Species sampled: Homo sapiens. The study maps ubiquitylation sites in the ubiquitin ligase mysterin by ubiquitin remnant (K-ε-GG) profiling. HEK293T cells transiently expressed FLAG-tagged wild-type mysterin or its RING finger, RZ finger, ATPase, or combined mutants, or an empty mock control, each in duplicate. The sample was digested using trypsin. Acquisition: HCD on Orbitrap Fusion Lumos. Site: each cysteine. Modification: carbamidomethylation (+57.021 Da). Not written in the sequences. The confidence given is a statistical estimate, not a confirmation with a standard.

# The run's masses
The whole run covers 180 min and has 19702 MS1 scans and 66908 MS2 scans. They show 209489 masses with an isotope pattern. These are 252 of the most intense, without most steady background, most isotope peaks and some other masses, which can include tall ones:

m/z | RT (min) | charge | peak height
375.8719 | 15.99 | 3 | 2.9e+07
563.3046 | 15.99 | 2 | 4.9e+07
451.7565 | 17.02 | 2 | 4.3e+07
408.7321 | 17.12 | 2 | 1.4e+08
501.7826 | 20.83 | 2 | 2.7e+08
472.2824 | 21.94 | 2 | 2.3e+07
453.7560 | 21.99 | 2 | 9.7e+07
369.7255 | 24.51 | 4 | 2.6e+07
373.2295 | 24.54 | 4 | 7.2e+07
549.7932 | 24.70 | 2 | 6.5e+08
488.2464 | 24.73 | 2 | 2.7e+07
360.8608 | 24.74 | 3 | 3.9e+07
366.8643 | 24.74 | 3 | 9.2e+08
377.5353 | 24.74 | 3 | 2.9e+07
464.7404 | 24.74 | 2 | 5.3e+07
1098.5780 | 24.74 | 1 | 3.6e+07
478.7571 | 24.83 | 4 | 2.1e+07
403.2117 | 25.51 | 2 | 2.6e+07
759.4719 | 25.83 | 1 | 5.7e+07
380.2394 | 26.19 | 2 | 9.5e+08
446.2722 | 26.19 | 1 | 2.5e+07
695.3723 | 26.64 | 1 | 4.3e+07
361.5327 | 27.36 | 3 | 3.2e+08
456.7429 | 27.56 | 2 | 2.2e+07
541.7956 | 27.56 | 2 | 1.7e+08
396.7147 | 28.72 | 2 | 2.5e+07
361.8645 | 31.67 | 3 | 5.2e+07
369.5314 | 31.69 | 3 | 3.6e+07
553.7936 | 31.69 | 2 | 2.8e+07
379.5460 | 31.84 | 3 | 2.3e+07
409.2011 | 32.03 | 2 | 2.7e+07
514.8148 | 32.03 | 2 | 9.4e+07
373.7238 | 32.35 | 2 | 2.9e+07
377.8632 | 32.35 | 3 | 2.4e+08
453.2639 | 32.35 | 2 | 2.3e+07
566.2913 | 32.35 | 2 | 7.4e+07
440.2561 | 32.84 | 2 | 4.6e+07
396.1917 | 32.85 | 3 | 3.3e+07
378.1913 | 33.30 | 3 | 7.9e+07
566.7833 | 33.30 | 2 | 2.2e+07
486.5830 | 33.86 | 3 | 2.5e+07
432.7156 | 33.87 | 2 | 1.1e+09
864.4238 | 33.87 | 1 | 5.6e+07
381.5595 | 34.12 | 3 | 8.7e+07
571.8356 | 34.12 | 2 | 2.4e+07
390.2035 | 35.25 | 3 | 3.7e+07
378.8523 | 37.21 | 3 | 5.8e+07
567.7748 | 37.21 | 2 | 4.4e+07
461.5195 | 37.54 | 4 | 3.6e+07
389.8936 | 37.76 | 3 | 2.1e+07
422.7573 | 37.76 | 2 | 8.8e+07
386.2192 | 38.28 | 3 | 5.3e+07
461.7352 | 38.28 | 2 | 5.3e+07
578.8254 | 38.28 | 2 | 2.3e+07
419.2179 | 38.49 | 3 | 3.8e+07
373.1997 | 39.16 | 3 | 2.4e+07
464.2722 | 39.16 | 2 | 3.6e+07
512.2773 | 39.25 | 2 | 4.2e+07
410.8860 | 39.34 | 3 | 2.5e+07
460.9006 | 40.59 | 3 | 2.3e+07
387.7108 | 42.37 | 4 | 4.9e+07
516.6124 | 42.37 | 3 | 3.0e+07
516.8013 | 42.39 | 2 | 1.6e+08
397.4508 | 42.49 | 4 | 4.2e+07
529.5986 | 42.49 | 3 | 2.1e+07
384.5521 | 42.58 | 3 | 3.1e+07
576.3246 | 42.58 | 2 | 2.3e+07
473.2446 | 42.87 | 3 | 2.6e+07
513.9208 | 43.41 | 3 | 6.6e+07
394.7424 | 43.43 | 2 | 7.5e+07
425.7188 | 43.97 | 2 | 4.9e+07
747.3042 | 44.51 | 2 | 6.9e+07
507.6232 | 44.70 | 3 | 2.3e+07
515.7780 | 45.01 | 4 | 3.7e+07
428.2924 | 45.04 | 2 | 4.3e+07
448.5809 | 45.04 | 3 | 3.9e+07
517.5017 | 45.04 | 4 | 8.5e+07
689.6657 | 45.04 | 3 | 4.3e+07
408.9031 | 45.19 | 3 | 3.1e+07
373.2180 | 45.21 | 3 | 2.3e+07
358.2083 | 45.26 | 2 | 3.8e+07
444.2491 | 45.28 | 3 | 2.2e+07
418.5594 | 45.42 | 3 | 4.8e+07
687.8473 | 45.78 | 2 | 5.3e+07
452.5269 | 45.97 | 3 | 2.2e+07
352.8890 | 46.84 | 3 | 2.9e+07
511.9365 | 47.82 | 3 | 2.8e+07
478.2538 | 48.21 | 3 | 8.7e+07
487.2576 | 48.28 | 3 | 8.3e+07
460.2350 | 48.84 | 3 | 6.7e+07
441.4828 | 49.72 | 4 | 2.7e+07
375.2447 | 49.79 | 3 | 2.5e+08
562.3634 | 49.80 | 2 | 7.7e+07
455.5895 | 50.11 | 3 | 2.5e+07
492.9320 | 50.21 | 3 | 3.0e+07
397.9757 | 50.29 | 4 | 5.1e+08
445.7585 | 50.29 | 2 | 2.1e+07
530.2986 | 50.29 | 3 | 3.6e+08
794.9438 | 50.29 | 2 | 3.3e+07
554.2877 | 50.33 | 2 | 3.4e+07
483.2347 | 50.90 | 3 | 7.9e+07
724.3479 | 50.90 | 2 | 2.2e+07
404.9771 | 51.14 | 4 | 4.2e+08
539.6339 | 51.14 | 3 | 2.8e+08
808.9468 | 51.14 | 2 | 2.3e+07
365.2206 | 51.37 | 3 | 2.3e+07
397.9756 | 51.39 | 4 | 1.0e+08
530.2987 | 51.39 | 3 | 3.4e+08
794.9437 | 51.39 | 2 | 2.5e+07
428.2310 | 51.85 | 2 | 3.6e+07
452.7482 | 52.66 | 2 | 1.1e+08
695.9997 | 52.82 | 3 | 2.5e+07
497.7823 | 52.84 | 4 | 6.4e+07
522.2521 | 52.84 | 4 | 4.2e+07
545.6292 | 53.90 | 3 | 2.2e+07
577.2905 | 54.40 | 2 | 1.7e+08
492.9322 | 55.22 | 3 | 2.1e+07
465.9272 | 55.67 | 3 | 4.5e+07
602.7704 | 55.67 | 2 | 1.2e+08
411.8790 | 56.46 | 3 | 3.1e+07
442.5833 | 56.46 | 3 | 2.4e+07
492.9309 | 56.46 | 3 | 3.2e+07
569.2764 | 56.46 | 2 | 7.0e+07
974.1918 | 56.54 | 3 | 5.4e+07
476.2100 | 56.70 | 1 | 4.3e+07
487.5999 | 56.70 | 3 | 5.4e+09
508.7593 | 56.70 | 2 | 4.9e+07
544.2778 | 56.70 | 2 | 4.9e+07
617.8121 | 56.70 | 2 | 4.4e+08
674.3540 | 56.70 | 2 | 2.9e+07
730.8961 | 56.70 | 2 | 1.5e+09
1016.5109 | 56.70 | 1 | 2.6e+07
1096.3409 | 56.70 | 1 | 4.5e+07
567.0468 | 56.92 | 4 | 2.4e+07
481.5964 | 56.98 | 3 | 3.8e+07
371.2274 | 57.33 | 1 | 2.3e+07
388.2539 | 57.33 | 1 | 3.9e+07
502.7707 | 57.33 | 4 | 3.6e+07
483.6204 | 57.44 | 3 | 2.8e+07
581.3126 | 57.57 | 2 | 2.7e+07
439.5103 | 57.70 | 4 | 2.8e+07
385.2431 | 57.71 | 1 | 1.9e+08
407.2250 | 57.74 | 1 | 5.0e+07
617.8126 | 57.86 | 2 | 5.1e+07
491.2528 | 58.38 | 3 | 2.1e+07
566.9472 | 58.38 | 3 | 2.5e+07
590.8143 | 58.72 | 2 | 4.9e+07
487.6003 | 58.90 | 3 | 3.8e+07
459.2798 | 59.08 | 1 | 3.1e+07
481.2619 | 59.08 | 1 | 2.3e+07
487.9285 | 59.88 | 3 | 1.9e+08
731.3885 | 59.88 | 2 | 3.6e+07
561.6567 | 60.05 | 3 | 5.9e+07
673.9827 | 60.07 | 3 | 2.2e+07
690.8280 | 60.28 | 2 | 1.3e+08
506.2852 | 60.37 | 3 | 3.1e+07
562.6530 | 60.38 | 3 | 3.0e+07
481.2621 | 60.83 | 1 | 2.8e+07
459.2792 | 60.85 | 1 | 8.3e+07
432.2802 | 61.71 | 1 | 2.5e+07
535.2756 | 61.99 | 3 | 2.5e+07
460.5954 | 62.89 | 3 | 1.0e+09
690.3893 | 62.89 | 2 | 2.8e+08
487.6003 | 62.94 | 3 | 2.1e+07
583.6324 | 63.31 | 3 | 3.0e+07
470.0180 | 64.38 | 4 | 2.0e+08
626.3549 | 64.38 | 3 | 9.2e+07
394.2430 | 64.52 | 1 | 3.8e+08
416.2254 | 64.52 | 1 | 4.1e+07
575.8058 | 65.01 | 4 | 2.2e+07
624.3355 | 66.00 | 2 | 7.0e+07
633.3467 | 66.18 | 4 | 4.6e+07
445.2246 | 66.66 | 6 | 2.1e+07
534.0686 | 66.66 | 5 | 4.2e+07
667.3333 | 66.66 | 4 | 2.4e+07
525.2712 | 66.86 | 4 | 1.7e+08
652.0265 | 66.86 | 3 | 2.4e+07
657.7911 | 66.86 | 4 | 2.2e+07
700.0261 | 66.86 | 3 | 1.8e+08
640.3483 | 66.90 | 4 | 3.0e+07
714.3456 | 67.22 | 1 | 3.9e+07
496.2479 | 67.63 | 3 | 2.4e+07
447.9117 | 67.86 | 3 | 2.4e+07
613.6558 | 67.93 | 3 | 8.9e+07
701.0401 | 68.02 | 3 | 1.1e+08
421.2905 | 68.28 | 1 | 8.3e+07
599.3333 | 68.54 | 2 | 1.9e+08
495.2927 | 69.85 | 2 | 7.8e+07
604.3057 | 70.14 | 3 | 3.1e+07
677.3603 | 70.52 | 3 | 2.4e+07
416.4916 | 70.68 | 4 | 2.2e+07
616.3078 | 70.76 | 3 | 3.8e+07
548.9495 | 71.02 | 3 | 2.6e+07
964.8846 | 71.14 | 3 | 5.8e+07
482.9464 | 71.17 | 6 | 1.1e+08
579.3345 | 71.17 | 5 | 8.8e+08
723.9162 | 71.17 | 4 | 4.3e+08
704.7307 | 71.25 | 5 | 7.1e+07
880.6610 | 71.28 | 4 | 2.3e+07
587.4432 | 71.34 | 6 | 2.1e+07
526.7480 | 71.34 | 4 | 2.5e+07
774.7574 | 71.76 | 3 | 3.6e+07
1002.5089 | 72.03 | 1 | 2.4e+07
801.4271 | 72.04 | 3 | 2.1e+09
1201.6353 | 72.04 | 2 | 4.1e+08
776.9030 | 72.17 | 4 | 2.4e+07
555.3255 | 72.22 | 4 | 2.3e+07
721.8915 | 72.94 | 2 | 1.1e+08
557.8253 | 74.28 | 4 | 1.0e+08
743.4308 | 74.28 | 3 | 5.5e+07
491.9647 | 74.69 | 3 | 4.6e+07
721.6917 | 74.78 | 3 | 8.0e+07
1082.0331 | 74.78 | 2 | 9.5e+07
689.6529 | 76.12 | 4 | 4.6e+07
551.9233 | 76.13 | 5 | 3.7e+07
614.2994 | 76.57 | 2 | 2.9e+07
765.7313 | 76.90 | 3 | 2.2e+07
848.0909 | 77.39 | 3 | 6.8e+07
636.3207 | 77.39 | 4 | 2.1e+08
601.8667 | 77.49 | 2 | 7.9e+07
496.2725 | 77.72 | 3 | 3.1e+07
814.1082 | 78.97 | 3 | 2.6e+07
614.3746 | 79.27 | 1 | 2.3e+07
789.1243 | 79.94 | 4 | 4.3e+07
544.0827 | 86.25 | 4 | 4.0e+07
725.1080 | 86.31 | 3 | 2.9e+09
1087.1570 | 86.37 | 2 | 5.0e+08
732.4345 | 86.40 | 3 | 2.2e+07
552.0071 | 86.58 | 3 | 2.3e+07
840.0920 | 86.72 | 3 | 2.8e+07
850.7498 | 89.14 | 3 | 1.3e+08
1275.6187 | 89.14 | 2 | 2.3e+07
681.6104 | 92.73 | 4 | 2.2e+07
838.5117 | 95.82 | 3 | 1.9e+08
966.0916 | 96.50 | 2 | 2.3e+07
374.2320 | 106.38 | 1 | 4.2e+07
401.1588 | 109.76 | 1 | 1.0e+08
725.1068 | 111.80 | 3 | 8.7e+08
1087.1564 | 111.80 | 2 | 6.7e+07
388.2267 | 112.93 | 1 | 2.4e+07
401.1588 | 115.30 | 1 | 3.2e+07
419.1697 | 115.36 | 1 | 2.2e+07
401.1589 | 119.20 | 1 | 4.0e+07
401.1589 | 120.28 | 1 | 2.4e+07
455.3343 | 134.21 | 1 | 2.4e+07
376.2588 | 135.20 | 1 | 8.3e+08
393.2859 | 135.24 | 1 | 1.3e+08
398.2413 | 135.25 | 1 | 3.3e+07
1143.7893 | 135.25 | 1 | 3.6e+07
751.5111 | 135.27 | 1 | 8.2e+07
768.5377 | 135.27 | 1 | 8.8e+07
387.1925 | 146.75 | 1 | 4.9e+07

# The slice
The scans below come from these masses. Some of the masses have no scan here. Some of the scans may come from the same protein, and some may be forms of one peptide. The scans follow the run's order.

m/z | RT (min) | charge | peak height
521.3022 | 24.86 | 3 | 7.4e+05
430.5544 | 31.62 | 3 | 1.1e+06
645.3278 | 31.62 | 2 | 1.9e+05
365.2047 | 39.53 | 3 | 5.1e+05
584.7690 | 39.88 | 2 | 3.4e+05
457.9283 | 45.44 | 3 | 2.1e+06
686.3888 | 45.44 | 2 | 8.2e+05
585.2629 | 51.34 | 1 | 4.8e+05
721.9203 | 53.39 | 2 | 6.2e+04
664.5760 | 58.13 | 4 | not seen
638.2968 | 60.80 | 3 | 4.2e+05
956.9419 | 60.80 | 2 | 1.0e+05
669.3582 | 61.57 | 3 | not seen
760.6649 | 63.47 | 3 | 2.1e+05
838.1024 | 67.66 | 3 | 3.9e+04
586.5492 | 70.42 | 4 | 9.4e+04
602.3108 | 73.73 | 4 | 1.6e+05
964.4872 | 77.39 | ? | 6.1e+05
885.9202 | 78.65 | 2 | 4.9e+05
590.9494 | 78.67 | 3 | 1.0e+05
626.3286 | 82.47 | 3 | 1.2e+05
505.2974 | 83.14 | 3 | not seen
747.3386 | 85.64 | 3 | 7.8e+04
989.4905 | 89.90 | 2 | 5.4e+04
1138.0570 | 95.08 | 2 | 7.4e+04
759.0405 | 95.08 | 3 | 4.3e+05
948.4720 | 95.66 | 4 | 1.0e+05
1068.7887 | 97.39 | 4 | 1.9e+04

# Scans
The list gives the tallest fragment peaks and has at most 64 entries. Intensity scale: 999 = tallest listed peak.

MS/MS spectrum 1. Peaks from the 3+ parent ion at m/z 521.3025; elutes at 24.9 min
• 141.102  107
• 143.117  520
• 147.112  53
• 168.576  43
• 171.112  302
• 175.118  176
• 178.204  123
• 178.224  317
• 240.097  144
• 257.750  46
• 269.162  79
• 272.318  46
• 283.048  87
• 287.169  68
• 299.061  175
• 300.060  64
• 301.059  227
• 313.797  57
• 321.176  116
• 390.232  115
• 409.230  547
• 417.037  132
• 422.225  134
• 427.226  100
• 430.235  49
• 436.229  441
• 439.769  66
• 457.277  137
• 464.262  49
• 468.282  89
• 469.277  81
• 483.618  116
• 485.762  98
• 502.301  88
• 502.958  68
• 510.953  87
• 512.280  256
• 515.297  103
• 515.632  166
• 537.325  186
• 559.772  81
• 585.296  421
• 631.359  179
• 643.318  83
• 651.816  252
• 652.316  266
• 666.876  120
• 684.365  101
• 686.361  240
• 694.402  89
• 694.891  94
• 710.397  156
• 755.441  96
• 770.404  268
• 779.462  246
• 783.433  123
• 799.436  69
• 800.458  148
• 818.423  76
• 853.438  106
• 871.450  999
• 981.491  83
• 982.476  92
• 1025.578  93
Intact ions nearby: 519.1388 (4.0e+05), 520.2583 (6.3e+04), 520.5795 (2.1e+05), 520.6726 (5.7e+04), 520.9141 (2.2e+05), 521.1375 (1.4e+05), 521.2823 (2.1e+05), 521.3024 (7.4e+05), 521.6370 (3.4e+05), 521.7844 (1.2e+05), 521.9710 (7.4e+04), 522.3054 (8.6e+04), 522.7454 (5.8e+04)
Labelled peaks: -
Candidate: not identified

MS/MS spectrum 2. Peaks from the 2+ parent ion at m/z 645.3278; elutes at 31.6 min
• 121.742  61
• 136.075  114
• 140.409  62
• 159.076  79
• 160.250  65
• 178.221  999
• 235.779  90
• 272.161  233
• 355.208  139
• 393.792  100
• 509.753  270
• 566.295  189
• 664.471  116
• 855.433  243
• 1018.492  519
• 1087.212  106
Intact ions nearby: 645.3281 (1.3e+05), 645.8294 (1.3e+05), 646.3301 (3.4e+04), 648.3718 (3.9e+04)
Labelled peaks:
- 355.208: y3 +HAK
- 855.433: y6 +EEK[GG]
- 1018.492: y7 +Y
- 509.753: y7^2+
- 566.295: y8^2+ +I
- 159.076: b2 +TG
- 272.161: b3 +I
- 136.075: Imm-Y
Candidate: TGIYEEK[GG]HAK
Certainty: 0.85
Competing matches: none of these 0.15
Source protein: Calnexin (CANX, P27824)

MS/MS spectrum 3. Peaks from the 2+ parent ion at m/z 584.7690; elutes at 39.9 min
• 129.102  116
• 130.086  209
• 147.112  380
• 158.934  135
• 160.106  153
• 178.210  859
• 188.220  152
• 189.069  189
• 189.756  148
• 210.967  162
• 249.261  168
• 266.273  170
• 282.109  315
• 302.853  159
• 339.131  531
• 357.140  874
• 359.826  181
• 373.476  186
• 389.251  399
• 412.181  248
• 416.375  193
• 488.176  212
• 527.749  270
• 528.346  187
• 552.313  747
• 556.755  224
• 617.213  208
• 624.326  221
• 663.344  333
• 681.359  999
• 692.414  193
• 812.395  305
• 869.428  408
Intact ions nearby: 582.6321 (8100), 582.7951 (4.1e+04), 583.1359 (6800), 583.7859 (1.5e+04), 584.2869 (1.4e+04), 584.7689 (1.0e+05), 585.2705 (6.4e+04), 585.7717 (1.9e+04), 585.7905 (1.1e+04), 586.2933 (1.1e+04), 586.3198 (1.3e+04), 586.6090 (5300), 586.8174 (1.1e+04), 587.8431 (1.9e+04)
Labelled peaks:
- 147.112: y1 +K
- 389.251: y2 +K[GG]
- 552.313: y3 +Y
- 681.359: y4 +E
- 812.395: y5 +M
- 869.428: y6 +G
- 357.140: b4
- 488.176: b5 +M
- 617.213: b6 +E
- 129.102: y1-H2O
- 130.086: y1-NH3
- 663.344: y4-H2O
- 282.109: b3-H2O
- 339.131: b4-H2O
- 189.069: internal GM
Candidate: [Gln->pyro-Glu]-QTSGMEYK[GG]K
Certainty: 0.99
Source protein: Calnexin (CANX, P27824)

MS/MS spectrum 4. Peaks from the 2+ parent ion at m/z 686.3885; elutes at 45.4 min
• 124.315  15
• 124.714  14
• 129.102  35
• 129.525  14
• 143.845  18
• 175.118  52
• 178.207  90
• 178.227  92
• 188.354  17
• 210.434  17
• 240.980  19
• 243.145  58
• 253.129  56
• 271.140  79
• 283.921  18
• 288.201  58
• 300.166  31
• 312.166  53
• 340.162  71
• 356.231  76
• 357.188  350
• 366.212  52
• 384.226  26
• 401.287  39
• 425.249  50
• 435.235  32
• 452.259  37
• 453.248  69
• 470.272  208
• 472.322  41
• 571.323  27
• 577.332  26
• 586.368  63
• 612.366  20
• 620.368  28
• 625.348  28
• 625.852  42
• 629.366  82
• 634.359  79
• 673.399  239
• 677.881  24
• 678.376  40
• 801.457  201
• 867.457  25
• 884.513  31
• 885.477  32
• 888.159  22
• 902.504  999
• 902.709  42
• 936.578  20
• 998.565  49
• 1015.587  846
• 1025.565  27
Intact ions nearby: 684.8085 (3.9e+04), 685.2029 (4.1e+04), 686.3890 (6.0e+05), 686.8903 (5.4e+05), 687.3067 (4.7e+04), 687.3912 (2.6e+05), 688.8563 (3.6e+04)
Labelled peaks:
- 175.118: y1 +R
- 288.201: y2 +L
- 401.287: y3 +I
- 472.322: y4 +A
- 586.368: y5 +N
- 673.399: y6 +S
- 801.457: y7 +Q
- 902.504: y8 +T
- 1015.587: y9 +I
- 629.366: y10^2+ +K[GG]
- 357.188: b2 +NK[GG]
- 470.272: b3 +I
- 571.323: b4 +T
- 885.477: y8-NH3
- 998.565: y9-NH3
- 340.162: b2-NH3
- 452.259: b3-H2O
- 453.248: b3-NH3
- 677.881: parent-NH3^2+
- 356.231: internal K[GG]I
Candidate: NK[GG]ITQSNAILR
Certainty: 0.99
Source protein: Glutathione S-transferase Mu 3 (GSTM3, P21266)

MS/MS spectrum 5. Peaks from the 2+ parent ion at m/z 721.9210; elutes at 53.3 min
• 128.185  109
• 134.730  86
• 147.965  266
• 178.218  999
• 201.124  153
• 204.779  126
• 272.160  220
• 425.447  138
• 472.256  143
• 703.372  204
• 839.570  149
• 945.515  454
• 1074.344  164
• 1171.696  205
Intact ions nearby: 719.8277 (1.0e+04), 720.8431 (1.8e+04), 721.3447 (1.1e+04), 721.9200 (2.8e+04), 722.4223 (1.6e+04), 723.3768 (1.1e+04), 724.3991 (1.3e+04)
Labelled peaks:
- 703.372: y7
- 945.515: y8 +K[GG]
- 1171.696: y10 +LI
- 201.124: b2 +TV
- 272.160: b3 +A
Candidate: TVALIK[GG]SAAVAER
Certainty: 0.90
Source protein: E3 ubiquitin-protein ligase TRIM47 (TRIM47, Q96LD4)

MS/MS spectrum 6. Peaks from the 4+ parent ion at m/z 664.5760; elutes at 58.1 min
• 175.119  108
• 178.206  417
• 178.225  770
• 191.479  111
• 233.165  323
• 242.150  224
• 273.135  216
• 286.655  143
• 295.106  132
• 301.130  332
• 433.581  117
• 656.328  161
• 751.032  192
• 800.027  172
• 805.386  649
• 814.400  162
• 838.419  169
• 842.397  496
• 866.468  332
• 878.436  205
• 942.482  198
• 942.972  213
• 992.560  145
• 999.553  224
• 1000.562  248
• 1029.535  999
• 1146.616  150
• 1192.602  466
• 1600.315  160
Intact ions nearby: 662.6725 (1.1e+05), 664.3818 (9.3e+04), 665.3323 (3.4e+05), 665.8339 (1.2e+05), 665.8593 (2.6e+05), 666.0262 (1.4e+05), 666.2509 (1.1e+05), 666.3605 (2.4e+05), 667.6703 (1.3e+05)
Labelled peaks:
- 175.119: y1 +R
- 814.400: y12^2+
- 751.032: y17^3+
- 805.386: y18^3+ +Y
- 242.150: b2 +LQ
- 878.436: b13^2+
- 656.328: y9-NH3^2+
Candidate: LQYTEHQQLEGWK[GG]WNRPGDR
Certainty: 0.90
Source protein: Upstream-binding protein 1 (UBP1, Q9NZI7)

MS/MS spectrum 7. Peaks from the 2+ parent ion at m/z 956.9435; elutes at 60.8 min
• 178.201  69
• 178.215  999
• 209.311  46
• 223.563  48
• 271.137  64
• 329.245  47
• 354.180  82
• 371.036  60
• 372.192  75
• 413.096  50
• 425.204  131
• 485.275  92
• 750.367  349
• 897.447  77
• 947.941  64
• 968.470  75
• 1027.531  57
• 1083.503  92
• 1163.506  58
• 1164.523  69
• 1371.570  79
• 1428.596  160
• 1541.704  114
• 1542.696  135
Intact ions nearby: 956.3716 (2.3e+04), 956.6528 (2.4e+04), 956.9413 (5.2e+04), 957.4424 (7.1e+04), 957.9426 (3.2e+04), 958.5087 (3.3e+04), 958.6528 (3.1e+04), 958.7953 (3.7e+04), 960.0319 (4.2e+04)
Labelled peaks:
- 425.204: y3 +YDK
- 750.367: y6 +PEV
- 897.447: y7 +F
- 968.470: y8 +A
- 1083.503: y9 +D
- 1371.570: y11 +CQ
- 1428.596: y12 +G
- 1541.704: y13 +L
- 372.192: b2 +EK[GG]
- 485.275: b3 +L
- 1163.506: b9
- 354.180: b2-H2O
- 947.941: parent-H2O^2+
- 1542.696: y13 M+1
Candidate: EK[GG]LGCQDAFPEVYDK
Certainty: 0.99
Source protein: Delta(24)-sterol reductase (DHCR24, Q15392)

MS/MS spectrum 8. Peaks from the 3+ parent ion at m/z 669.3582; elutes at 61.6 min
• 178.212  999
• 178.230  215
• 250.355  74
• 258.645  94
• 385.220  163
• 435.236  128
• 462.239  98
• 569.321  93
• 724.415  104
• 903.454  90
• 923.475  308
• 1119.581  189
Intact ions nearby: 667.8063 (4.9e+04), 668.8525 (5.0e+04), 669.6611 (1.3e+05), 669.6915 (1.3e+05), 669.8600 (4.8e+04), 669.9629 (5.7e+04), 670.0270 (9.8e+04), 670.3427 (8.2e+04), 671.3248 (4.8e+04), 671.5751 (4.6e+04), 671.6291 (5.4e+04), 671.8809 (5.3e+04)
Labelled peaks:
- 923.475: y7
- 462.239: y7^2+
- 1119.581: y9 +PV
- 385.220: b3 +RLD
- 724.415: b6 +PNK
- 435.236: b7-H2O^2+
Candidate: RLDPNKYPVPENWLHK
Certainty: 0.90
Source protein: Flap endonuclease 1 (FEN1, P39748)

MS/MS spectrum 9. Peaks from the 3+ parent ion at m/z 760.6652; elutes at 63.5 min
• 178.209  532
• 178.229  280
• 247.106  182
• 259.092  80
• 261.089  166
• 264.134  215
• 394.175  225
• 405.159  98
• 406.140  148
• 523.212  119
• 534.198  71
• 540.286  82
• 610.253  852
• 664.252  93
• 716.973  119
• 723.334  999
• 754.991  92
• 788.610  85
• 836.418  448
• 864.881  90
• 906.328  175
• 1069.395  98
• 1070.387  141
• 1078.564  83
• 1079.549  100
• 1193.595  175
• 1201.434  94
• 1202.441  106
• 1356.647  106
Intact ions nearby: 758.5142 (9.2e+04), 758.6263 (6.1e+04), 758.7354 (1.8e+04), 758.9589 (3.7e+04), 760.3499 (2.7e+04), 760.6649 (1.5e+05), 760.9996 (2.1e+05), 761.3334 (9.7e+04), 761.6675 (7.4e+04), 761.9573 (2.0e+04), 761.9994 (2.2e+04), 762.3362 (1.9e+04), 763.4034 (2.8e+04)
Labelled peaks:
- 394.175: y3 +CSK
- 523.212: y4 +E
- 610.253: y5 +S
- 723.334: y6 +I
- 836.418: y7 +I
- 1078.564: y8 +K[GG]
- 1193.595: y9 +D
- 1356.647: y10 +Y
- 864.881: y13^2+ +EEN
- 1202.441: b9
- 405.159: b3-H2O
- 406.140: b3-NH3
- 534.198: b4-H2O
- 906.328: b7-H2O
- 1069.395: b8-H2O
- 1070.387: b8-NH3
- 264.134: a2
- 754.991: parent-NH3^3+
- 259.092: internal EE
- 261.089: internal ME
Candidate: QYMEEENYDK[GG]IISECSK
Certainty: 0.99
Source protein: Mitochondrial import receptor subunit TOM70 (TOMM70, O94826)

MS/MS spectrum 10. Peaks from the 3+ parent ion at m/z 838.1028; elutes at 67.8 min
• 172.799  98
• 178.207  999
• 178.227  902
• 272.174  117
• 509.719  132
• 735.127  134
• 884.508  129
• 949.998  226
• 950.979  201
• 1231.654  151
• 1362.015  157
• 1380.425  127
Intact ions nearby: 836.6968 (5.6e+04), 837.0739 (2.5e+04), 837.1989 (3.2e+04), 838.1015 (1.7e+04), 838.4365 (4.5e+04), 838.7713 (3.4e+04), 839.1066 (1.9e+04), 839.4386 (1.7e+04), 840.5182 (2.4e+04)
Labelled peaks:
- 272.174: y2 +PR
- 884.508: y7
- 1231.654: y10 +PSY
- 949.998: y16^2+
Candidate: GK[GG]WKPPMIDNPSYQGIWKPR
Certainty: 0.30
Competing matches: GKWK[GG]PPMIDNPSYQGIWKPR 0.30; none of these 0.40
Localization is not certain.
Source protein: Calnexin (CANX, P27824), if the peptide is right

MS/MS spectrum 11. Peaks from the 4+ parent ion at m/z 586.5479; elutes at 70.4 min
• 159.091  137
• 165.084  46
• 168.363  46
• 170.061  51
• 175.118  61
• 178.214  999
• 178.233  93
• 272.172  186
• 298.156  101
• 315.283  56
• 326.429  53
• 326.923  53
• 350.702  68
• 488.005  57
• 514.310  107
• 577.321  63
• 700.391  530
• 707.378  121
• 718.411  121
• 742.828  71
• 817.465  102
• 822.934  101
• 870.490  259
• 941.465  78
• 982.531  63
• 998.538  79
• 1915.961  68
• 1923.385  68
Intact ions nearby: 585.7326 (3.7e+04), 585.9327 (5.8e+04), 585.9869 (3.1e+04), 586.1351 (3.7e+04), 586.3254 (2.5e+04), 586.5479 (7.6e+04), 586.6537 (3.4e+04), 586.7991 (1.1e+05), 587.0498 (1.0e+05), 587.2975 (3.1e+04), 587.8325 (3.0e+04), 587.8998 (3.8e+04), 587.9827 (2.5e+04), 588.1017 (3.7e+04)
Labelled peaks:
- 175.118: y1 +R
- 272.172: y2 +P
- 514.310: y3 +K[GG]
- 700.391: y4 +W
- 350.702: y4^2+
- 870.490: y6 +GI
- 998.538: y7 +Q
- 298.156: b2-NH3
- 159.091: Imm-W
Candidate: WKPPM[Oxidation]IDNPSYQGIWK[GG]PR
Certainty: 0.90
Source protein: Calnexin (CANX, P27824)

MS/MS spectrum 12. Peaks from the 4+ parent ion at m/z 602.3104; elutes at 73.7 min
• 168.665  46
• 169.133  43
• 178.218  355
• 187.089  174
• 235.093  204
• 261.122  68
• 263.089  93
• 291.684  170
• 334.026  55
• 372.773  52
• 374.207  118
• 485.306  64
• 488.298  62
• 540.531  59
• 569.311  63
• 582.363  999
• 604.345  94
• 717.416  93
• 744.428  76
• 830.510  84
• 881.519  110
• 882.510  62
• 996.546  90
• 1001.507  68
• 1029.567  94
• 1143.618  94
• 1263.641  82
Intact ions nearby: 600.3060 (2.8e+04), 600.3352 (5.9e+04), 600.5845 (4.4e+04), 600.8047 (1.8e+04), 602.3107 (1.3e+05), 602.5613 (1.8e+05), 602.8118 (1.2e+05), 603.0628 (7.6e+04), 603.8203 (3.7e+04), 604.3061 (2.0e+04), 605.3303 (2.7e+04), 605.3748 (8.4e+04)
Labelled peaks:
- 485.306: y4
- 582.363: y5 +P
- 291.684: y5^2+
- 881.519: y7 +GK[GG]
- 996.546: y8 +D
- 1143.618: y9 +F
- 263.089: b2 +MM
- 235.093: a2
Candidate: MMEN[Deamidated]GIKPVYVFDGK[GG]PPQLK
Certainty: 0.90
Source protein: Flap endonuclease 1 (FEN1, P39748)

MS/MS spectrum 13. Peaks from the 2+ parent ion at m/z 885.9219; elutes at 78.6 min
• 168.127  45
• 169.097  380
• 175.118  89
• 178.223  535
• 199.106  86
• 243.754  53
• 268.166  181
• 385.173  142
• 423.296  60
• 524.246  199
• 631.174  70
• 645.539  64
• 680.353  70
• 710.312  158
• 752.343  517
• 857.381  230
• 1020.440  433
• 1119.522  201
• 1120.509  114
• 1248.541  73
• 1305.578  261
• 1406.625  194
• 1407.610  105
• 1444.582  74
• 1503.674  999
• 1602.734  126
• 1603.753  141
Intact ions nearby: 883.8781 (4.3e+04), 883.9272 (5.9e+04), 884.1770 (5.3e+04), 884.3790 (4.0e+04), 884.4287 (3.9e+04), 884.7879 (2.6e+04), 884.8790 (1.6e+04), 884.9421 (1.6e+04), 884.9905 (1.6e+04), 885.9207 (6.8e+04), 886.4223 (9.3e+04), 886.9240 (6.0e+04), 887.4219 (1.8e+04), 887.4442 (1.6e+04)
Labelled peaks:
- 175.118: y1 +R
- 524.246: y4 +SFD
- 710.312: y6 +AD
- 857.381: y7 +F
- 1020.440: y8 +Y
- 1119.522: y9 +V
- 1248.541: y10 +E
- 1305.578: y11 +G
- 1406.625: y12 +T
- 1503.674: y13 +P
- 752.343: y13^2+
- 1602.734: y14 +V
- 169.097: b2 +AP
- 268.166: b3 +V
- 199.106: internal PT
- 385.173: internal PTGE
Candidate: APVPTGEVYFADSFDR
Certainty: 0.99
Source protein: Calnexin (CANX, P27824)

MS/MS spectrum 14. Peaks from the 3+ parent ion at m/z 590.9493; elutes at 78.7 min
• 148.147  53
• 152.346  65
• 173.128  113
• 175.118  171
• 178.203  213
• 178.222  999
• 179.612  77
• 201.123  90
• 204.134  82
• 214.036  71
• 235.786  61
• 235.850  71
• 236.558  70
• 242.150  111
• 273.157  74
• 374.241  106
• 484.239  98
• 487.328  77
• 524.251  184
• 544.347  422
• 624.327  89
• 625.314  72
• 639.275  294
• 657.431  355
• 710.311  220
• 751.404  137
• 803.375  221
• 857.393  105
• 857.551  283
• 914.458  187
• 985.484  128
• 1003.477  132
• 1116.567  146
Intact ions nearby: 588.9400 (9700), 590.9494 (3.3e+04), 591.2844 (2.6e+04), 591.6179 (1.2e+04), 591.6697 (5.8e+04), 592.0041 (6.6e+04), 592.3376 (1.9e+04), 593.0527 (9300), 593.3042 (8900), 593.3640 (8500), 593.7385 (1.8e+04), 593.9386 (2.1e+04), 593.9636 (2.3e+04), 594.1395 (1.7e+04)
Same neutral mass as scan 13, in a different charge state and at about the same time. Shared peaks include scan 13's y1, y4, y6 and y7.
Labelled peaks:
- 175.118: y1 +R
- 524.251: y4 +SFD
- 639.275: y5 +D
- 710.311: y6 +A
- 857.393: y7 +F
- 751.404: b8
- 914.458: b9 +Y
- 484.239: internal PTGEV
Candidate: APVPTGEVYFADSFDR
Certainty: 0.90
Source protein: Calnexin (CANX, P27824)

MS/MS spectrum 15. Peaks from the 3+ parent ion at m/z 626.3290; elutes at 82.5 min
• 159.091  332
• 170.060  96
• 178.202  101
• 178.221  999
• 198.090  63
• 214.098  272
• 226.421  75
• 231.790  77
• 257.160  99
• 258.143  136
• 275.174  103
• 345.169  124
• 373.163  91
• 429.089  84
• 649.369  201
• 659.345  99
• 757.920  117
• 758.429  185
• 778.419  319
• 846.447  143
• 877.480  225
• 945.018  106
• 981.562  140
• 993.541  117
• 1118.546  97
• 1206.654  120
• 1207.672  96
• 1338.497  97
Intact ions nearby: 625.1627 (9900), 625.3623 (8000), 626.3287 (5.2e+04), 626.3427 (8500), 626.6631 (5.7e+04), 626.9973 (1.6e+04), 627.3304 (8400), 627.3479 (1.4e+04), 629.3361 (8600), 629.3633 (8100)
Labelled peaks:
- 275.174: y2 +QK
- 649.369: y5 +NFI
- 778.419: y6 +E
- 877.480: y7 +V
- 1206.654: y9 +SK[GG]
- 373.163: b2 +WW
- 257.160: y2-H2O
- 258.143: y2-NH3
- 659.345: y10-NH3^2+
- 345.169: a2
- 159.091: Imm-W
Candidate: WWGLQSK[GG]VENFIQK
Certainty: 0.90
Source protein: Phosphatidylinositol transfer protein beta isoform (PITPNB, P48739)

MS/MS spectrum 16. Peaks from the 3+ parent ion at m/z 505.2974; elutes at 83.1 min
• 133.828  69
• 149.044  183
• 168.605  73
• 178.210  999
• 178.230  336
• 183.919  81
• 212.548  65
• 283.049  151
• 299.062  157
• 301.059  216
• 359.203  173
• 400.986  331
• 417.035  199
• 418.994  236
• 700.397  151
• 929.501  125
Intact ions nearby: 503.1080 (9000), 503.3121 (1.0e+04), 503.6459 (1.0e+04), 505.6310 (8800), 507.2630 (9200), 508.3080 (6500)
Labelled peaks:
- 359.203: y3 +PSR
- 700.397: y6 +DIL
- 929.501: b7
Candidate: K[GG]TMLLLDILPSR
Certainty: 0.90
Source protein: Death domain-containing protein CRADD (CRADD, P78560)

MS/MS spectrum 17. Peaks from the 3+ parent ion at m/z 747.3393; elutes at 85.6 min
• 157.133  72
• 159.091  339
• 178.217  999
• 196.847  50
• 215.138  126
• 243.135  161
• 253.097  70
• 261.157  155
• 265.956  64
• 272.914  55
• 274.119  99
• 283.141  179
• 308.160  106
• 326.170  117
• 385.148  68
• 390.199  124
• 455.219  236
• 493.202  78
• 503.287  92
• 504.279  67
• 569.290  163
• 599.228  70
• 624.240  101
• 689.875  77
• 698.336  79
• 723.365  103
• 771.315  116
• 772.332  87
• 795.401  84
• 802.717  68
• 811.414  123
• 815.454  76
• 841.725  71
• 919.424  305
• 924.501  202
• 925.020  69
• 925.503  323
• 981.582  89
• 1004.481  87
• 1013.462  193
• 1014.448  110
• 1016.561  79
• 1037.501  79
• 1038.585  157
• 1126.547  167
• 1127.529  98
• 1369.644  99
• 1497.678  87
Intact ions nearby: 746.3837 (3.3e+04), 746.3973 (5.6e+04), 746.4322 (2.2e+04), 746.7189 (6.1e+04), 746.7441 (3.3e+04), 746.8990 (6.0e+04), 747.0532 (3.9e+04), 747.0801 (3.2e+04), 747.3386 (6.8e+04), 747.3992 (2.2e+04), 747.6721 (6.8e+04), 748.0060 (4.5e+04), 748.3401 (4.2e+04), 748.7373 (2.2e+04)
Labelled peaks:
- 493.202: y4
- 624.240: y5 +M
- 771.315: y6 +F
- 1013.462: y7 +K[GG]
- 1126.547: y8 +I
- 1497.678: y11 +EEL
- 919.424: y14^2+ +PNE
- 274.119: b2 +WS
- 385.148: b3-H2O
- 599.228: internal PNEEE
- 159.091: Imm-W
Candidate: WSEPNEEELIK[GG]FMCGEK
Certainty: 0.95
Competing matches: WSEPNEEELIKFMCGEK[GG] 0.05
Localization is not certain.
Source protein: Flap endonuclease 1 (FEN1, P39748)

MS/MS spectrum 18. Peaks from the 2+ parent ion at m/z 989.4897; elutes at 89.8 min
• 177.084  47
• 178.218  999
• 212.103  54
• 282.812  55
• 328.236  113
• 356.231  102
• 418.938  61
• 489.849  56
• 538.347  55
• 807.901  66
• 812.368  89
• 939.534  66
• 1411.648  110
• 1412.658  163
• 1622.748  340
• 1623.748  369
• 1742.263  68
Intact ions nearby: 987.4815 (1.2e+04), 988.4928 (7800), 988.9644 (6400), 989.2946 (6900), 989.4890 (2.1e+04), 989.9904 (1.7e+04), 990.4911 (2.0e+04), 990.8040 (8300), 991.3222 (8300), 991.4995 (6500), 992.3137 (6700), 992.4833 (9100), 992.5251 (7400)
Labelled peaks:
- 1411.648: y11
- 1622.748: y13 +PN
- 356.231: b2 +K[GG]I
- 1412.658: b11-H2O
- 328.236: a2
- 1623.748: y13 M+1
Candidate: K[GG]IPNPDFFEDLEPFR
Certainty: 0.60
Competing matches: none of these 0.40
Source protein: Calnexin (CANX, P27824), if the peptide is right

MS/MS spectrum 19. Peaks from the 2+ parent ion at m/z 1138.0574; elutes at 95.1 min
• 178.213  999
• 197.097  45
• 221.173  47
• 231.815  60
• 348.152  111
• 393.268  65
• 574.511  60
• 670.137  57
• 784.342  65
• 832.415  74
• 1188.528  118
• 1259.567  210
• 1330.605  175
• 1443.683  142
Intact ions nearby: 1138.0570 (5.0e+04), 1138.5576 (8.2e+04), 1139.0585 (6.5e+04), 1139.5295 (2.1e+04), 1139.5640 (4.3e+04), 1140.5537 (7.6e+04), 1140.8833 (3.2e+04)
Labelled peaks:
- 1188.528: y9
- 1259.567: y10 +A
- 1330.605: y11 +A
- 1443.683: y12 +I
- 348.152: b3 +FEA
- 832.415: b6 +LEK[GG]
Candidate: FEALEK[GG]IAAYLQSDQFCK
Certainty: 0.90
Source protein: Glutathione S-transferase Mu 3 (GSTM3, P21266)

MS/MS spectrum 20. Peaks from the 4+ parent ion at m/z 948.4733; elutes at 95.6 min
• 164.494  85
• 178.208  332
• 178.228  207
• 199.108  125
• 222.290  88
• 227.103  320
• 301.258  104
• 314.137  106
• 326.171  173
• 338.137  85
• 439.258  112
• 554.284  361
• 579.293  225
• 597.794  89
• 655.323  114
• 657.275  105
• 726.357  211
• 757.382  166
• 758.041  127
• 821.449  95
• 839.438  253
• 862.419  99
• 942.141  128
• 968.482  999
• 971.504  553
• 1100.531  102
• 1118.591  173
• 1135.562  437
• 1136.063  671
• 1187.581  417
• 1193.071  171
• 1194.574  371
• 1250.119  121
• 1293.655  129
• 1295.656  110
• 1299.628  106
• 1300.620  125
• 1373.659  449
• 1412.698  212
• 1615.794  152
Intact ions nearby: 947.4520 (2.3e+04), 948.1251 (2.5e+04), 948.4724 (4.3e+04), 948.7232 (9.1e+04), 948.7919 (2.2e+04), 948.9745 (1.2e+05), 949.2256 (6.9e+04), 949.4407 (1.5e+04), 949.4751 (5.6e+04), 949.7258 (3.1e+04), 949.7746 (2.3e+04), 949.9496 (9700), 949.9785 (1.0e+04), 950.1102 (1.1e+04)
Labelled peaks:
- 971.504: y8
- 1100.531: y9 +E
- 1187.581: y10 +S
- 1373.659: y11 +W
- 1615.794: y12 +K[GG]
- 1135.562: y18^2+
- 757.382: y18^3+
- 1193.071: y19^2+ +D
- 579.293: b5
- 726.357: b6 +F
- 839.438: b7 +L
- 968.482: b8 +E
- 1194.574: b10 +PE
- 597.794: b10^2+
- 1293.655: b11 +V
- 199.108: internal EP-CO
- 227.103: internal EP
- 314.137: internal PES
- 326.171: internal PEV
- 439.258: internal PEVL
- 554.284: internal PEVLD
- 1136.063: y18^2+ M+1
Candidate: EAHQLFLEPEVLDPESVELK[GG]WSEPNEEELIK
Certainty: 0.90
Source protein: Flap endonuclease 1 (FEN1, P39748)

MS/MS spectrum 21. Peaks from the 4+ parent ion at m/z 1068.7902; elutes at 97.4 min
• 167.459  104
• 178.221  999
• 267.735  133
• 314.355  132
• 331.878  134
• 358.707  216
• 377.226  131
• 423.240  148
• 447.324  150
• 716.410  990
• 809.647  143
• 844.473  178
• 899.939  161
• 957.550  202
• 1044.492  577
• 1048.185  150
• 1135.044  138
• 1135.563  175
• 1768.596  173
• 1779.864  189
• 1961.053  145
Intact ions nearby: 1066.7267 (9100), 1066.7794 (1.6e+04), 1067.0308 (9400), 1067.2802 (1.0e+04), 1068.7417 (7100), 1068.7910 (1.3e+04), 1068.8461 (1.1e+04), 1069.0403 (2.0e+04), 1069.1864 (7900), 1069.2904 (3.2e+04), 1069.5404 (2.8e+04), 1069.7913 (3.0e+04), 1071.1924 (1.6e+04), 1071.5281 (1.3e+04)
Labelled peaks:
- 423.240: y3 +TFR
- 716.410: y6 +PPV
- 358.707: y6^2+
- 844.473: y7 +Q
- 957.550: y8 +L
- 1044.492: b9
- 1135.044: b19^2+
Candidate: NHDHQEIAVPVANLK[GG]LSCQPMLSLDDFQLQPPVTFR
Certainty: 0.60
Competing matches: none of these 0.40
Source protein: Nucleoplasmin-3 (NPM3, O75607), if the peptide is right

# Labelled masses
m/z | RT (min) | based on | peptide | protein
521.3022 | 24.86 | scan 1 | unlabelled | -
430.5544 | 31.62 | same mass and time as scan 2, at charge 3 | TGIYEEK[GG]HAK | CANX
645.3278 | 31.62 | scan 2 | TGIYEEK[GG]HAK | CANX
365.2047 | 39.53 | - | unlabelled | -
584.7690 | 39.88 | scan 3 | [Gln->pyro-Glu]-QTSGMEYK[GG]K | CANX
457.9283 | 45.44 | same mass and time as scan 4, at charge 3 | NK[GG]ITQSNAILR | GSTM3
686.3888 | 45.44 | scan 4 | NK[GG]ITQSNAILR | GSTM3
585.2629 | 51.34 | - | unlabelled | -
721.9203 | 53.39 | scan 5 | TVALIK[GG]SAAVAER | TRIM47
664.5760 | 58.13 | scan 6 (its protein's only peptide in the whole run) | LQYTEHQQLEGWK[GG]WNRPGDR | UBP1 (rests on one peptide)
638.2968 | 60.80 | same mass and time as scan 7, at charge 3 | EK[GG]LGCQDAFPEVYDK | DHCR24
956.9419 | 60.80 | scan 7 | EK[GG]LGCQDAFPEVYDK | DHCR24
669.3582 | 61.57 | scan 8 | RLDPNKYPVPENWLHK | FEN1
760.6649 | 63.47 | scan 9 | QYMEEENYDK[GG]IISECSK | TOMM70
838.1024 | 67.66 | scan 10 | GK[GG]WKPPMIDNPSYQGIWKPR (only a guess) | CANX, if the peptide is right
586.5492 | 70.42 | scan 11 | WKPPM[Oxidation]IDNPSYQGIWK[GG]PR | CANX
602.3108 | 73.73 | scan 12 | MMEN[Deamidated]GIKPVYVFDGK[GG]PPQLK | FEN1
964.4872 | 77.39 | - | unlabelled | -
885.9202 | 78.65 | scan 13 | APVPTGEVYFADSFDR | CANX
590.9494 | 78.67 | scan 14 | APVPTGEVYFADSFDR | CANX
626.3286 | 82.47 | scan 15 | WWGLQSK[GG]VENFIQK | PITPNB
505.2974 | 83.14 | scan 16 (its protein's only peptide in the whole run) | K[GG]TMLLLDILPSR | CRADD (rests on one peptide)
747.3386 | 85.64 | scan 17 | WSEPNEEELIK[GG]FMCGEK (site uncertain) | FEN1
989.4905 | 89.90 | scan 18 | K[GG]IPNPDFFEDLEPFR (uncertain) | CANX, if the peptide is right
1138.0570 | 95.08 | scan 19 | FEALEK[GG]IAAYLQSDQFCK | GSTM3
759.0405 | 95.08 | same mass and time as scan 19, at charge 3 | FEALEK[GG]IAAYLQSDQFCK | GSTM3
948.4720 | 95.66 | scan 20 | EAHQLFLEPEVLDPESVELK[GG]WSEPNEEELIK | FEN1
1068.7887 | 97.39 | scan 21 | NHDHQEIAVPVANLK[GG]LSCQPMLSLDDFQLQPPVTFR (uncertain) | NPM3, if the peptide is right

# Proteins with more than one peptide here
- Scans 2, 3, 11, 13 and 14: 4 peptides of Calnexin (CANX, P27824). These scans cover residues 62-77, 211-220, 383-400 and 508-516 of its 592 residues. Scans 10 and 18 may belong here too.
- Scans 4 and 19: 2 peptides of Glutathione S-transferase Mu 3 (GSTM3, P21266). These scans cover residues 72-82 and 192-209 of its 225 residues.
- Scans 8, 12, 17 and 20: 4 peptides of Flap endonuclease 1 (FEN1, P39748). These scans cover residues 74-93 and 262-314 of its 380 residues.